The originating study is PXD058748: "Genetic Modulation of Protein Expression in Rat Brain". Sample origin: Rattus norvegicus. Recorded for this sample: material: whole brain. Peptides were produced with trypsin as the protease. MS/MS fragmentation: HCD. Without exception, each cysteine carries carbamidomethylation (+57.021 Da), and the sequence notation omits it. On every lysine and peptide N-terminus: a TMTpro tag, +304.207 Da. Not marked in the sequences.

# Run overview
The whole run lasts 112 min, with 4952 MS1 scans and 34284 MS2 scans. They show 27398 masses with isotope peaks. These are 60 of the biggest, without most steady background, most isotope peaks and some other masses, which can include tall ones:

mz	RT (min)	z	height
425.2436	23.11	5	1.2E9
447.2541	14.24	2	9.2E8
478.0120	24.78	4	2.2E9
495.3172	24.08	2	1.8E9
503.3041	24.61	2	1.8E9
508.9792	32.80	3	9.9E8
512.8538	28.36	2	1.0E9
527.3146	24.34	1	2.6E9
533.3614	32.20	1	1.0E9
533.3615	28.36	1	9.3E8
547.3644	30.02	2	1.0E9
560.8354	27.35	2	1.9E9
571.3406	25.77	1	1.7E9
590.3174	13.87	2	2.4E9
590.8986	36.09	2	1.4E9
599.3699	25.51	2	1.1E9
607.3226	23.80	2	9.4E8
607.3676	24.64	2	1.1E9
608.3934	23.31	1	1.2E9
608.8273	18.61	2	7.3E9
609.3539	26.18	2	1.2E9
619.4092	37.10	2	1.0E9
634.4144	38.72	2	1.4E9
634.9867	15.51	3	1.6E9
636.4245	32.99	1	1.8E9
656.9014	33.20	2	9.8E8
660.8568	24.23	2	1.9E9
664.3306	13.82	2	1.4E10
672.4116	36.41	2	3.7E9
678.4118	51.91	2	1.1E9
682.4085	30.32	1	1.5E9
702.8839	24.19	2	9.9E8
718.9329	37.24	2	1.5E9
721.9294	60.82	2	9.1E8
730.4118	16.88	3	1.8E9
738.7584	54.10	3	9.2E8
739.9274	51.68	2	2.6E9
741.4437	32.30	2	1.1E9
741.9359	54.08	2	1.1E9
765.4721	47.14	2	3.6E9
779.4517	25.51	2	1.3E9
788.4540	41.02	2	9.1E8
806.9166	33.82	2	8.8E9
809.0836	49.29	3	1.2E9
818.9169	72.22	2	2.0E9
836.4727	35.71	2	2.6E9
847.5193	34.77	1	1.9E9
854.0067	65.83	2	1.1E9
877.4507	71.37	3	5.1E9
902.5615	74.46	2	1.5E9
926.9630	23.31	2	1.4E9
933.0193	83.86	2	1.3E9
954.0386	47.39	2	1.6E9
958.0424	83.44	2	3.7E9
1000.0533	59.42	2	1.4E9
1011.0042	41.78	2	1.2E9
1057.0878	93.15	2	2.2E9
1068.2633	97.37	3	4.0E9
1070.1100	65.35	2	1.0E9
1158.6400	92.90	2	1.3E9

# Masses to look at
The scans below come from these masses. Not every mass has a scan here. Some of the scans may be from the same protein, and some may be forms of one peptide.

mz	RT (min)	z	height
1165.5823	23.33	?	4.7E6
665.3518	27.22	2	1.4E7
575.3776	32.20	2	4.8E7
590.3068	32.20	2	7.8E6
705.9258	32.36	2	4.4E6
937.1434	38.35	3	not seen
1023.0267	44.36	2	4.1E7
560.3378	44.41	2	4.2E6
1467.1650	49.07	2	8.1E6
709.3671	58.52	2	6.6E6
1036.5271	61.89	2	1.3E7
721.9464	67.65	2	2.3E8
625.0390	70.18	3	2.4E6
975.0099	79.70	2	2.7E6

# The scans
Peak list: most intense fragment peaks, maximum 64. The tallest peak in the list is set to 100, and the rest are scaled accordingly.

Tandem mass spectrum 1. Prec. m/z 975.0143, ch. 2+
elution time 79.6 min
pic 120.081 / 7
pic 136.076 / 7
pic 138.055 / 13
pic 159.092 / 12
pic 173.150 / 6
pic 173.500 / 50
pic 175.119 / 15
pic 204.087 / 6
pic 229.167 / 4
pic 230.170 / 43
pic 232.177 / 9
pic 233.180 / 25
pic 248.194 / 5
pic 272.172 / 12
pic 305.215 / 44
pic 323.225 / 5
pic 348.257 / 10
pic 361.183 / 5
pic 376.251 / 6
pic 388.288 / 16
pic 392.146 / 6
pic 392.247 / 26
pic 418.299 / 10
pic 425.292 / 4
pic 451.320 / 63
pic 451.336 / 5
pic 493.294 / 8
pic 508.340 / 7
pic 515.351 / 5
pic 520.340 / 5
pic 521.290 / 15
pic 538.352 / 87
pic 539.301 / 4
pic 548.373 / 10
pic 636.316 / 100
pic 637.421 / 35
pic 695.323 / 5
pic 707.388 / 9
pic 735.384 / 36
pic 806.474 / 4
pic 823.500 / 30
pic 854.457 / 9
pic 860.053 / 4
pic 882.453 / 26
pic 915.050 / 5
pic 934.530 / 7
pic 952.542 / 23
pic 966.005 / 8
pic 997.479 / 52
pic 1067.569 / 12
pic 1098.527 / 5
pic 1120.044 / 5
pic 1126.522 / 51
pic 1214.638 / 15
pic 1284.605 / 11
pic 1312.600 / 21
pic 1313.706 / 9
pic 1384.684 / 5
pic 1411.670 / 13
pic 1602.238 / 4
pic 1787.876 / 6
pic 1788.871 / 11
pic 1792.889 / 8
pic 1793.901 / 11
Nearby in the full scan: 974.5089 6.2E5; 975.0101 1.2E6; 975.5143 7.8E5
Labelled peaks: y1 +K 451.320 | y2 +S 538.352 | y3 +V 637.421 | y4 +W 823.500 | y5 +E 952.542 | y6 +D 1067.569 | y7 +F 1214.638 | y8 +V 1313.706 | b1 +S 392.247 | b2 +E 521.290 | b3 +D 636.316 | b4 +V 735.384 | b5 +F 882.453 | b6 +D 997.479 | b7 +E 1126.522 | b8 +W 1312.600 | b9 +V 1411.670 | y2-H2O 520.340 | y4-NH3 806.474 | y5-H2O 934.530 | a2 493.294 | a4 707.388 | a5 854.457 | a7 1098.527 | a8 1284.605 | precursor-H2O^2+ 966.005 | FDE internal 392.146 | immonium F 120.081 | immonium W 159.092 | cleaved tag 305.215
Candidates: {"SEDVFDEWVSK": 0.99}

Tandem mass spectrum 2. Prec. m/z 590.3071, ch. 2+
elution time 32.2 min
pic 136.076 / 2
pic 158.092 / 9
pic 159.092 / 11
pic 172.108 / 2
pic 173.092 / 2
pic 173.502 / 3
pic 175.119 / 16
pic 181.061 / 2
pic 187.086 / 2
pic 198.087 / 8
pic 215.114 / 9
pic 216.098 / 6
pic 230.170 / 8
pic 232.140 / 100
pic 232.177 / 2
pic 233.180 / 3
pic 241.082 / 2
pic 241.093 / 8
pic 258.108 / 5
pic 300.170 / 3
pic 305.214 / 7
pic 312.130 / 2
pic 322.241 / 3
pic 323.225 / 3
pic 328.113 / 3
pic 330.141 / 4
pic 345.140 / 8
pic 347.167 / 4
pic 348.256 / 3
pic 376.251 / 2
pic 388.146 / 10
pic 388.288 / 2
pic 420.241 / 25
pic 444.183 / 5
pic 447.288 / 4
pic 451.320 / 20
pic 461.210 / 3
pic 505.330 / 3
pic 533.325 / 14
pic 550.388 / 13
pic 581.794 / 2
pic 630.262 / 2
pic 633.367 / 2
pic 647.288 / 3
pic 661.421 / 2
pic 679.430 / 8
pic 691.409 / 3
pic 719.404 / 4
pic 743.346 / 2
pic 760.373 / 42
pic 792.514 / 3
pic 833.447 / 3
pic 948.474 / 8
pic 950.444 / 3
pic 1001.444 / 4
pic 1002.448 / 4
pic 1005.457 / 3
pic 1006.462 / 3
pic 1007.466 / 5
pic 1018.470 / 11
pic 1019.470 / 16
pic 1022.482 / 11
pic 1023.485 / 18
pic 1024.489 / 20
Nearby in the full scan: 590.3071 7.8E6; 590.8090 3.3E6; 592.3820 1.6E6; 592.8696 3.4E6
Labelled peaks: y1 +R 175.119 | y2 +G 232.140 | y3 +D 347.167 | y4 +N 461.210 | y5 +W 647.288 | y6 +L 760.373 | b1 +D 420.241 | b2 +L 533.325 | b3 +W 719.404 | b4 +N 833.447 | b5 +D 948.474 | y1-NH3 158.092 | y2-NH3 215.114 | y3-NH3 330.141 | y4-NH3 444.183 | y5-NH3 630.262 | y6-NH3 743.346 | a2 505.330 | a3 691.409 | precursor-NH3^2+ 581.794 | LW internal 300.170 | immonium W 159.092 | cleaved tag 305.214
Candidates: {"DLWNDGR": 0.99}

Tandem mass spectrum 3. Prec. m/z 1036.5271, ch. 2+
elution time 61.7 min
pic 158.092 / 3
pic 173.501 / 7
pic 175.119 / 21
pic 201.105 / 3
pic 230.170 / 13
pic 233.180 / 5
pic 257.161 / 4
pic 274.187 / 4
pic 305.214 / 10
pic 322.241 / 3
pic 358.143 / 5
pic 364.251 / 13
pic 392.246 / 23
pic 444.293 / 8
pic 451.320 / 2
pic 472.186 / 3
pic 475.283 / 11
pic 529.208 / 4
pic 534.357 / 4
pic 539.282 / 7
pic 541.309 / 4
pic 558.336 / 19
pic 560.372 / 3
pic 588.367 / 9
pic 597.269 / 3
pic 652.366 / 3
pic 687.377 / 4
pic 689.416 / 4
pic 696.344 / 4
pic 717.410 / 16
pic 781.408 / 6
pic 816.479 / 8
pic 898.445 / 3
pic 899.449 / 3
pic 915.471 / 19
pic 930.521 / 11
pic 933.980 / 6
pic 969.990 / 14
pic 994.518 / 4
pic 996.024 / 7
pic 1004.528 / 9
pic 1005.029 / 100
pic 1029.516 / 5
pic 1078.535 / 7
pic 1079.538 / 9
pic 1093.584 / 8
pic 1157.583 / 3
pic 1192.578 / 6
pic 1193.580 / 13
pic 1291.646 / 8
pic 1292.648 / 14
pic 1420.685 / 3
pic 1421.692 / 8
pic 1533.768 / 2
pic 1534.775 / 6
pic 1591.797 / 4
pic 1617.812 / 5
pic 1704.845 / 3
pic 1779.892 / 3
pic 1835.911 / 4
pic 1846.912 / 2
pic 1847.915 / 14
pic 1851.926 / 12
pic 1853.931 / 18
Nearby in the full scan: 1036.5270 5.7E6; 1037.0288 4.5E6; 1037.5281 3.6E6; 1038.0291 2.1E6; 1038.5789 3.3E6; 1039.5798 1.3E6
Labelled peaks: y1 +R 175.119 | y2 +V 274.187 | y4 +GI 444.293 | y5 +N 558.336 | y6 +E 687.377 | y8 +PM 915.471 | y9 +Y 1078.535 | y10 +N 1192.578 | y11 +V 1291.646 | y12 +E 1420.685 | y13 +L 1533.768 | b1 +S 392.246 | b2 +M(+15.99) 539.282 | b3 +L 652.366 | b4 +E 781.408 | b6 +VN 994.518 | b7 +Y 1157.583 | y1-NH3 158.092 | y2-NH3 257.161 | y5-NH3 541.309 | y8-NH3 898.445 | b2-CH4SO 475.283 | b3-CH4SO 588.367 | b4-CH4SO 717.410 | b5-CH4SO 816.479 | b6-CH4SO 930.521 | b7-CH4SO 1093.584 | a1 364.251 | precursor-CH4SO^2+ 1004.528 | PME internal 358.143 | PMEN internal 472.186 | PMENG internal 529.208 | cleaved tag 305.214 | y8-NH3 isotope 899.449 | y9 isotope 1079.538
Candidates: {"SM(+15.99)LEVNYPMENGIVR": 0.99}

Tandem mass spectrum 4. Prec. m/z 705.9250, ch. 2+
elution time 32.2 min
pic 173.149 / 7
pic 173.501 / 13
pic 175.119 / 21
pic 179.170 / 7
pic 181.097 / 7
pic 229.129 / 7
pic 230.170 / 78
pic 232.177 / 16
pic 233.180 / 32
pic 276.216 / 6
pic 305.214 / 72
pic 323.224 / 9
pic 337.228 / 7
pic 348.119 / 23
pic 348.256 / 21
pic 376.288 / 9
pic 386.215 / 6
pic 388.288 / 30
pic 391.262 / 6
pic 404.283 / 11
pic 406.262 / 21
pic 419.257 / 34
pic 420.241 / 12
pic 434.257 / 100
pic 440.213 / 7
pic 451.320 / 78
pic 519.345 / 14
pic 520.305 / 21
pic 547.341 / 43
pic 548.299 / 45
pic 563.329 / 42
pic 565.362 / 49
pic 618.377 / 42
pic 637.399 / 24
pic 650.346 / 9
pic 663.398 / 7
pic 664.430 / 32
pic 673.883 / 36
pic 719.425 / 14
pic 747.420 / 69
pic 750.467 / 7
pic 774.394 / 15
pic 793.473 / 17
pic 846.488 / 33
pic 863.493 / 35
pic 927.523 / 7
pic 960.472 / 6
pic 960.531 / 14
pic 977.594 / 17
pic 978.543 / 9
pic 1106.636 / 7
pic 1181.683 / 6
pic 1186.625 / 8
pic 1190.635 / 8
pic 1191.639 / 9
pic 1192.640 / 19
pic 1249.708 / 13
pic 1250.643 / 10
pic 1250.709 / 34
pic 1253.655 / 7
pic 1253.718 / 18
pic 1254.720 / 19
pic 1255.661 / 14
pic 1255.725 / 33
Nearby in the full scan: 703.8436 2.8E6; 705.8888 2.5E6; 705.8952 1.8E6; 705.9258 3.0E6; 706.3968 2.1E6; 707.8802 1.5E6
Labelled peaks: y1 +K 451.320 | y2 +N 565.362 | y3 +V 664.430 | y4 +E 793.473 | y6 +IA 977.594 | b1 +E 434.257 | b2 +I 547.341 | b3 +A 618.377 | b4 +E 747.420 | b5 +V 846.488 | b6 +N 960.531 | a1 406.262 | a2 519.345 | a4 719.425 | cleaved tag 305.214
Candidates: {"EIAEVNK": 0.99}

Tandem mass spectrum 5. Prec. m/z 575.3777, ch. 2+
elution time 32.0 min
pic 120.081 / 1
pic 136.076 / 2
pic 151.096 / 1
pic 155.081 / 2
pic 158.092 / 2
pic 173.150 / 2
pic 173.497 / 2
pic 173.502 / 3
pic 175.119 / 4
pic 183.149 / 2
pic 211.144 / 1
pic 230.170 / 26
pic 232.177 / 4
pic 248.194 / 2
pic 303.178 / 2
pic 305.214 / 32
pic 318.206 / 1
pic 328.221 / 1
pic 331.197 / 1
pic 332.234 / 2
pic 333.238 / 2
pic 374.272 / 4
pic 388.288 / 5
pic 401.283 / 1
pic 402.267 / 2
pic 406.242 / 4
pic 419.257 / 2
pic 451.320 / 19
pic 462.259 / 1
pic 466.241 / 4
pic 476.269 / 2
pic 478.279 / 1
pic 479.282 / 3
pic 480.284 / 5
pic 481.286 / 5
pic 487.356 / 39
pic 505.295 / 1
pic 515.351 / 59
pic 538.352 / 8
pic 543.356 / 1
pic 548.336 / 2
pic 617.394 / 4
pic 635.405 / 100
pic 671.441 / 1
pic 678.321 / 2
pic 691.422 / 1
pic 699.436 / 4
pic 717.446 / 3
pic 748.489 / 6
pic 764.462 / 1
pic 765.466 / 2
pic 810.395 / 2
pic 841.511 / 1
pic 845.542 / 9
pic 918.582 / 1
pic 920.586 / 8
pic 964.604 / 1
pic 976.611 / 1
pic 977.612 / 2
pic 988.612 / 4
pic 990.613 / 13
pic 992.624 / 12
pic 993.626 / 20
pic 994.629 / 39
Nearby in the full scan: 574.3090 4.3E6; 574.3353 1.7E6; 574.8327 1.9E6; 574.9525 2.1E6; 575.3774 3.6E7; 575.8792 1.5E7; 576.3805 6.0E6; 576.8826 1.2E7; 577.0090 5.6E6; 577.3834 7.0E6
Labelled peaks: y1 +R 175.119 | y5 635.405 | y5^2+ 318.206 | y6 +L 748.489 | b1 +P 402.267 | b2 +L 515.351 | y1-NH3 158.092 | a1 374.272 | a2 487.356 | LP-CO internal 183.149 | LP internal 211.144 | cleaved tag 305.214
Candidates: {"PLHLPIR": 0.40, "PIPHLLR": 0.15}

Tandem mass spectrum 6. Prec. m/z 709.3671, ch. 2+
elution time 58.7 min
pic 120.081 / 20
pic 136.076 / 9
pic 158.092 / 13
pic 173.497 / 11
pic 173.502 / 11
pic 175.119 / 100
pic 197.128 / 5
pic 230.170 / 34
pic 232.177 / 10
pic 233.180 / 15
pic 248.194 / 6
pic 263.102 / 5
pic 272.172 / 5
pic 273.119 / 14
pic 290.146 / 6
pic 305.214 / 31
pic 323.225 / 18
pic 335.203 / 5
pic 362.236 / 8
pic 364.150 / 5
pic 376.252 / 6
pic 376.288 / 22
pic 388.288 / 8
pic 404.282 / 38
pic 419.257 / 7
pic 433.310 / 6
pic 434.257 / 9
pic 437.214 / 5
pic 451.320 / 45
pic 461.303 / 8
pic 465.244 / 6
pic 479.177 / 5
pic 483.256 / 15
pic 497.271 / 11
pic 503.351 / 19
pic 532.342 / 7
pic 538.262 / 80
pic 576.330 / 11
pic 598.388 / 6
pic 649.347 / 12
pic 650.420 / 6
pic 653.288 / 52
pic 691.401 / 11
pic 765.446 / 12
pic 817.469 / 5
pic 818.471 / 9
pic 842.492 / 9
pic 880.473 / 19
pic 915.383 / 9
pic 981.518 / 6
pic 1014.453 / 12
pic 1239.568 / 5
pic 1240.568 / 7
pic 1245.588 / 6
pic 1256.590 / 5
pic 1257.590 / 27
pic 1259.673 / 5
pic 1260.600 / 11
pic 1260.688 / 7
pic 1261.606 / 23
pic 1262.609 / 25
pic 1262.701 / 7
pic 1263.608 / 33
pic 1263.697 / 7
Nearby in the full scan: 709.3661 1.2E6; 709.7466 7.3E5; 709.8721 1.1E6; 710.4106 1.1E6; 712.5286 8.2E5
Labelled peaks: y1 +R 175.119 | y2 +D 290.146 | y3 +F 437.214 | y4 +T 538.262 | y5 +D 653.288 | y7 +FD 915.383 | y8 +V 1014.453 | b1 +V 404.282 | b2 +V 503.351 | b3 +F 650.420 | b4 +D 765.446 | b5 +D 880.473 | b6 +T 981.518 | y1-NH3 158.092 | y2-NH3 273.119 | a1 376.288 | FD internal 263.102 | DTF internal 364.150 | FDDT internal 479.177 | immonium F 120.081 | cleaved tag 305.214
Candidates: {"VVFDDTFDR": 0.99}

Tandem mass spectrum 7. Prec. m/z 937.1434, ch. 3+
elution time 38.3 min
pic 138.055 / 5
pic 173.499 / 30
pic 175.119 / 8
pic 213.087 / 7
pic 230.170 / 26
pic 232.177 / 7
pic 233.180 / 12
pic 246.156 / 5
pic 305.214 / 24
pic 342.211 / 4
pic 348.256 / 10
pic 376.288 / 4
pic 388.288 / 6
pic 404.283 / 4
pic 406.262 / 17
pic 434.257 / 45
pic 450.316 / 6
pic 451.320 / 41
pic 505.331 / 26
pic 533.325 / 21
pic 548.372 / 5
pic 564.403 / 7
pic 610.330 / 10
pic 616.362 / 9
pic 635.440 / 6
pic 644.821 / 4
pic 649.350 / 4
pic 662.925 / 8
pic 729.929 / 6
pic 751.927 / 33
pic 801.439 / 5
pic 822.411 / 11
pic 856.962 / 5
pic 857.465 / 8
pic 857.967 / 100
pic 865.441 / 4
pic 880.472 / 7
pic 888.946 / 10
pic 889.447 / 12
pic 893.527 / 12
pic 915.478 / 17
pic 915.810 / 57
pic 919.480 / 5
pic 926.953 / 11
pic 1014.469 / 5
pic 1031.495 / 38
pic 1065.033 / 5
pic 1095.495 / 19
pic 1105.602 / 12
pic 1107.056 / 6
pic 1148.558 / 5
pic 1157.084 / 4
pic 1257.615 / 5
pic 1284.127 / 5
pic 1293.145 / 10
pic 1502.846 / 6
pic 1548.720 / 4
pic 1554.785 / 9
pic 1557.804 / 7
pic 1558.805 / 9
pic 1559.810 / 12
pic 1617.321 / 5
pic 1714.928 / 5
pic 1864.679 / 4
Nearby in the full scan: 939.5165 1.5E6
Labelled peaks: y1 +K 451.320 | y2 +I 564.403 | y3 +A 635.440 | y5 +EE 893.527 | y7 +PD 1105.602 | y10 +LQR 1502.846 | y10^2+ 751.927 | y12 +PD 1714.928 | y12^2+ 857.967 | y13^2+ +D 915.478 | b1 +E 434.257 | b2 +V 533.325 | b5 +M(+15.99)NA 865.441 | b7 +DD 1095.495 | b11 1548.720 | b3-CH4SO 616.362 | b5-CH4SO 801.439 | b7-CH4SO 1031.495 | b15-H2O^2+ 1014.469 | a1 406.262 | a2 505.331 | precursor-CH4SO^3+ 915.810 | DP internal 213.087 | PDLQR internal 610.330 | cleaved tag 305.214
Candidates: {"EVM(+15.99)NADDPDLQRPDEEAIK": 0.99}

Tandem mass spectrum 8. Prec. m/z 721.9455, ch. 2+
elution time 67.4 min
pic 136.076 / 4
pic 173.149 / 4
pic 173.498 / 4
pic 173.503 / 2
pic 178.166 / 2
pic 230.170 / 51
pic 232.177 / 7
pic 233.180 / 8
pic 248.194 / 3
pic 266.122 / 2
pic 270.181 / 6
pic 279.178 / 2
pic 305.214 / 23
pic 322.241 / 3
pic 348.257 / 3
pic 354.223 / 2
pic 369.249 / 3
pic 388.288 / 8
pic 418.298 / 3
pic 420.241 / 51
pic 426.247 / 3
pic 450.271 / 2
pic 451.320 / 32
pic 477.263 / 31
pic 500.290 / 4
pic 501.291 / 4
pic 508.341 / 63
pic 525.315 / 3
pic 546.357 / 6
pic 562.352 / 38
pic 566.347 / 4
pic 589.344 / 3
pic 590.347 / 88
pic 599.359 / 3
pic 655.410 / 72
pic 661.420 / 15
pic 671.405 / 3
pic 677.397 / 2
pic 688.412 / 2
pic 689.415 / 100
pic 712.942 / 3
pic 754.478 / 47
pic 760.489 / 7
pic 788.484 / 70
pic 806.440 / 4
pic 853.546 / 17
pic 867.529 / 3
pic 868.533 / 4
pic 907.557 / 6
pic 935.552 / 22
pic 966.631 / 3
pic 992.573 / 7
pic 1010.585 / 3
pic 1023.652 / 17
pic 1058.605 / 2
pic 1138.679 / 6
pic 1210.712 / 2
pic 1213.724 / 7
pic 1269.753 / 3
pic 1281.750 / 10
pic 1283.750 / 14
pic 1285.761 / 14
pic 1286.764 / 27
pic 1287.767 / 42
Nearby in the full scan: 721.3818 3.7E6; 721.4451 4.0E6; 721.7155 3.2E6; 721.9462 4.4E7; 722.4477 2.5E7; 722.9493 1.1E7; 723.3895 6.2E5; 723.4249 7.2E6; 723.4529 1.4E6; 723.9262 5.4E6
Labelled peaks: y1 +K 451.320 | y2 +G 508.341 | y3 +F 655.410 | y4 +V 754.478 | y5 +V 853.546 | y6 +L 966.631 | y7 +G 1023.652 | b1 +D 420.241 | b2 +G 477.263 | b3 +L 590.347 | b4 +V 689.415 | b5 +V 788.484 | b6 +F 935.552 | b7 +G 992.573 | b4-H2O 671.405 | a3 562.352 | a4 661.420 | a5 760.489 | a6 907.557 | precursor-H2O^2+ 712.942 | GLV internal 270.181 | GLVV internal 369.249 | cleaved tag 305.214
Candidates: {"DGLVVFGK": 0.99}

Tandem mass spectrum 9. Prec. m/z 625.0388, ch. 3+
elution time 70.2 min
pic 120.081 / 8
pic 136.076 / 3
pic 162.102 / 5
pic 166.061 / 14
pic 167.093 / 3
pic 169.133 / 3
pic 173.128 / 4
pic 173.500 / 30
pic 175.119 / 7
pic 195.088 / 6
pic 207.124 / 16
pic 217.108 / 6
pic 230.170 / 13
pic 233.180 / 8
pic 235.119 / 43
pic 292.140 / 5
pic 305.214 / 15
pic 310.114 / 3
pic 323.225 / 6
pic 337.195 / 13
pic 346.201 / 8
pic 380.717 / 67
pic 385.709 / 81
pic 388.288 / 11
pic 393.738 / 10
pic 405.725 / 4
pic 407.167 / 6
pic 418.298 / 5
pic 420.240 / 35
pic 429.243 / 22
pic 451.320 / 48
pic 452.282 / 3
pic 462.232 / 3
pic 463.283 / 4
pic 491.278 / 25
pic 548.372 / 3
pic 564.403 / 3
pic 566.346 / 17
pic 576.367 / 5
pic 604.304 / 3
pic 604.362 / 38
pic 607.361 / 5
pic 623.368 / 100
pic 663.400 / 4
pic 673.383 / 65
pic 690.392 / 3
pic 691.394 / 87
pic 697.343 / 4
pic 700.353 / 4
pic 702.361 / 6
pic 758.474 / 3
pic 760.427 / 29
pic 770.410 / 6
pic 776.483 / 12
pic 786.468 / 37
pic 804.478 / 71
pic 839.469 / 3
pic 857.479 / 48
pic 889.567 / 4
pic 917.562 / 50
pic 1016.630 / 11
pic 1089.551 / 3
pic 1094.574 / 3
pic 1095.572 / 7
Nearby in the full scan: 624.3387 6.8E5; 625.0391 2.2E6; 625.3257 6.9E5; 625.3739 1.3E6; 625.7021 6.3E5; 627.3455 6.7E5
Labelled peaks: y1 +K 451.320 | y2 +D 566.346 | y3 +G 623.368 | y4 +H 760.427 | y4^2+ 380.717 | y5 +P 857.479 | y5^2+ 429.243 | b1 +D 420.240 | b2 +A 491.278 | b3 +L 604.362 | b4 +S 691.394 | b5 +I 804.478 | b6 +L 917.562 | b7 +V 1016.630 | y5-H2O 839.469 | b4-H2O 673.383 | b5-H2O 786.468 | a2 463.283 | a3 576.367 | a4 663.400 | a5 776.483 | a6 889.567 | HG-CO internal 167.093 | HG internal 195.088 | PH-CO internal 207.124 | PH internal 235.119 | PHG internal 292.140 | HGD internal 310.114 | PHGD internal 407.167 | cleaved tag 305.214
Candidates: {"DALSILVPHGDK": 0.99}

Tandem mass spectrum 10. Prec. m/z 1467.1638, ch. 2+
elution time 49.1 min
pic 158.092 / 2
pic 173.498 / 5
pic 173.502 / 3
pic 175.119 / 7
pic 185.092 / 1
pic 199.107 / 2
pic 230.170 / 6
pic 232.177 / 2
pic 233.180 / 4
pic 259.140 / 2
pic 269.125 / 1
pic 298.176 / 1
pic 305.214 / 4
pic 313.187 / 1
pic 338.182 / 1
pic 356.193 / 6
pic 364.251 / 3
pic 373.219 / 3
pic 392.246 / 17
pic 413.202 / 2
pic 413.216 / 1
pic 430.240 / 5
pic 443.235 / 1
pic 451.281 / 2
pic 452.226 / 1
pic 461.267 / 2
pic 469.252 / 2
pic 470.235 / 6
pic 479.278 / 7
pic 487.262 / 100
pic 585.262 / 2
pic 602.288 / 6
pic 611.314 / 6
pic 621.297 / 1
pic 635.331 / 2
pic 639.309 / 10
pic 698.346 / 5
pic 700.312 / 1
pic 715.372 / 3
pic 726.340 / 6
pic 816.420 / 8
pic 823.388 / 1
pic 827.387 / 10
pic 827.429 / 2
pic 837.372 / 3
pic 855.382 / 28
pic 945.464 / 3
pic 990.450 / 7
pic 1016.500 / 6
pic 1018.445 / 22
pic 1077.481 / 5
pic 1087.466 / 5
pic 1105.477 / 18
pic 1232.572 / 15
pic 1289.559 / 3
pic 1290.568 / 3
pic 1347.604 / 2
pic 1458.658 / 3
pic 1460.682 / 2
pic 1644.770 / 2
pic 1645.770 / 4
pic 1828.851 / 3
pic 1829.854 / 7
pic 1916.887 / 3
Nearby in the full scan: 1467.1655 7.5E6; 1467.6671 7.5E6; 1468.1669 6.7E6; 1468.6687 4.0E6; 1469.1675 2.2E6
Labelled peaks: y1 +R 175.119 | y3 +PT 373.219 | y4 +G 430.240 | y5 +G 487.262 | y6 +D 602.288 | y7 +L 715.372 | y8 +T 816.420 | y9 +E 945.464 | y10 +A 1016.500 | y12 +SE 1232.572 | y13 +D 1347.604 | y14 +L 1460.682 | y16 +PS 1644.770 | y18 +PS 1828.851 | b1 +S 392.246 | b2 +S 479.278 | b3 +C 639.309 | b4 +S 726.340 | b5 +E 855.382 | b6 +Y 1018.445 | b7 +S 1105.477 | b9 +PS 1289.559 | y1-NH3 158.092 | y2-NH3 259.140 | y3-NH3 356.193 | y4-NH3 413.216 | y5-H2O 469.252 | y5-NH3 470.235 | y6-NH3 585.262 | y7-NH3 698.346 | b2-H2O 461.267 | b3-H2O 621.297 | b5-H2O 837.372 | b7-H2O 1087.466 | a1 364.251 | a2 451.281 | a3 611.314 | a5 827.387 | a6 990.450 | a7 1077.481 | precursor-NH3^2+ 1458.658 | SP internal 185.092 | PT internal 199.107 | PSL internal 298.176 | PSLD internal 413.202 | cleaved tag 305.214 | b9 isotope 1290.568
Candidates: {"SSCSEYSPSPSLDSEAETLDGGPTR": 0.99}

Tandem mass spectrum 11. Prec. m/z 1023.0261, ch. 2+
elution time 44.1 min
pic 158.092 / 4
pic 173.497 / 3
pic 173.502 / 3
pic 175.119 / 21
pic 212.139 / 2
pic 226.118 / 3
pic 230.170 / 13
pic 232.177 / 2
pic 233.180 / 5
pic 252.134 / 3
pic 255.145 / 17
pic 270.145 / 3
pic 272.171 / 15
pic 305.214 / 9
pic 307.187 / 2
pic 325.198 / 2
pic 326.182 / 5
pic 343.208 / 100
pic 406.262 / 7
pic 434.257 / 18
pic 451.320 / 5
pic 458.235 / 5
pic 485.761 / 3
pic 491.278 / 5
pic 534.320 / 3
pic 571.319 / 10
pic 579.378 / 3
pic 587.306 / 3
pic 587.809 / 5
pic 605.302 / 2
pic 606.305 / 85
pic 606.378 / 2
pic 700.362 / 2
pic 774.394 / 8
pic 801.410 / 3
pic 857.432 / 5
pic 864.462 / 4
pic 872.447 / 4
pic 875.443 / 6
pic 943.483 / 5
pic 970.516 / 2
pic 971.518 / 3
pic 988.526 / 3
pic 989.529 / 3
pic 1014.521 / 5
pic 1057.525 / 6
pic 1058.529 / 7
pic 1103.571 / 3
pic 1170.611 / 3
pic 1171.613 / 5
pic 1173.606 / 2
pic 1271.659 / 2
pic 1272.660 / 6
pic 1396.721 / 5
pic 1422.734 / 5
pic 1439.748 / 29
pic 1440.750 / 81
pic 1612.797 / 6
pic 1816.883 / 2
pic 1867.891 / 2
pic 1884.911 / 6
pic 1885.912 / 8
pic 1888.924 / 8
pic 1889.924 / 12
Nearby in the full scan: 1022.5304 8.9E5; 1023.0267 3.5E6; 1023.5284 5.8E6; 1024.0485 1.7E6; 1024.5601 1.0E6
Labelled peaks: y1 +R 175.119 | y2 +P 272.171 | y3 +A 343.208 | y4 +D 458.235 | y5 +I 571.319 | y6 +E 700.362 | y7 +T 801.410 | y8 +A 872.447 | y9 +A 943.483 | y10 +N 1057.525 | y11 +I 1170.611 | y12 +T 1271.659 | y14 +PA 1439.748 | b1 +E 434.257 | b2 +G 491.278 | b3 +D 606.305 | b5 +PA 774.394 | b6 +T 875.443 | b7 +I 988.526 | b9 +NA 1173.606 | y1-NH3 158.092 | y2-NH3 255.145 | y3-H2O 325.198 | y3-NH3 326.182 | y14-NH3 1422.734 | b6-H2O 857.432 | b7-H2O 970.516 | a1 406.262 | precursor-NH3^2+ 1014.521 | PAT-H2O internal 252.134 | PAT internal 270.145 | cleaved tag 305.214 | b7-H2O isotope 971.518 | b7 isotope 989.529 | y10 isotope 1058.529
Candidates: {"EGDPATINAATEIDAPR": 0.99}

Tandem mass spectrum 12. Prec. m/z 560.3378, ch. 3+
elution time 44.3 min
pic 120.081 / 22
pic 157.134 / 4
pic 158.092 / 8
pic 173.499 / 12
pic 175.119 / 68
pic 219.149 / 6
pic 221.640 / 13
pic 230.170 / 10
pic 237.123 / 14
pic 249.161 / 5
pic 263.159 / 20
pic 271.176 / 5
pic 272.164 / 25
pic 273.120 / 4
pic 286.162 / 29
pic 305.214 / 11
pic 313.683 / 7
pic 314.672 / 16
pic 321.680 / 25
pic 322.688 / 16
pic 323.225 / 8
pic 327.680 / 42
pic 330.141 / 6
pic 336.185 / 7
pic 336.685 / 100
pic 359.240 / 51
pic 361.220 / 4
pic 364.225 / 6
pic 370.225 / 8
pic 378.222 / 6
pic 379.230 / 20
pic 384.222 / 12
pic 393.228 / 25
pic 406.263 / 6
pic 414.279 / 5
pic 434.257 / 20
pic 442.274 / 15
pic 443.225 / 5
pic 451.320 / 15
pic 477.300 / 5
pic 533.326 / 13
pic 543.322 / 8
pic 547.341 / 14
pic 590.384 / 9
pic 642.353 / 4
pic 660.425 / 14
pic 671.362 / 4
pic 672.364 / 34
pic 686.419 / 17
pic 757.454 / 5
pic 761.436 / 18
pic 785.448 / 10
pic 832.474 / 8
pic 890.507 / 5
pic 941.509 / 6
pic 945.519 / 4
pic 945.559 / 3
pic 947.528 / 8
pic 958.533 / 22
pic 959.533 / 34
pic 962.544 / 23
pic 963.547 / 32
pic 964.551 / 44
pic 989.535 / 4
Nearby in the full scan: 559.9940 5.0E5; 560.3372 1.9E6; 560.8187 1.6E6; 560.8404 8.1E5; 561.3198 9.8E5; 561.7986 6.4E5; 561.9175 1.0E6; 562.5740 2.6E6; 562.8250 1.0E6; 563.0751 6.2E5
Labelled peaks: none
Candidates: unknown

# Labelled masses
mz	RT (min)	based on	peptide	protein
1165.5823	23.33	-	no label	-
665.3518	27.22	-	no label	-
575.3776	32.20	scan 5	PLHLPIR (only a guess)	-
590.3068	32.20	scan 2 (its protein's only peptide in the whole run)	DLWNDGR	Stat2 (rests on one peptide)
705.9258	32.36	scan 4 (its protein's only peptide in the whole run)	EIAEVNK	Med30 (rests on one peptide)
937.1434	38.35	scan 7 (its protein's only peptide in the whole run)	EVM(+15.99)NADDPDLQRPDEEAIK	Snw1 (rests on one peptide)
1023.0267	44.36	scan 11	EGDPATINAATEIDAPR	Tnc
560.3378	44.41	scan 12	no label	-
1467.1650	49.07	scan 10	SSCSEYSPSPSLDSEAETLDGGPTR	Bsn
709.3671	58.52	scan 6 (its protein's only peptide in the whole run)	VVFDDTFDR	Ca3 (rests on one peptide)
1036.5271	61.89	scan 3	SM(+15.99)LEVNYPMENGIVR	Actr2
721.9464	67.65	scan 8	DGLVVFGK	Scrn1
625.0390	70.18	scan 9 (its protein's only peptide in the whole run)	DALSILVPHGDK	Fnip1 (rests on one peptide)
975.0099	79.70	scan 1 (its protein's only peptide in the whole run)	SEDVFDEWVSK	Osbpl3 (rests on one peptide)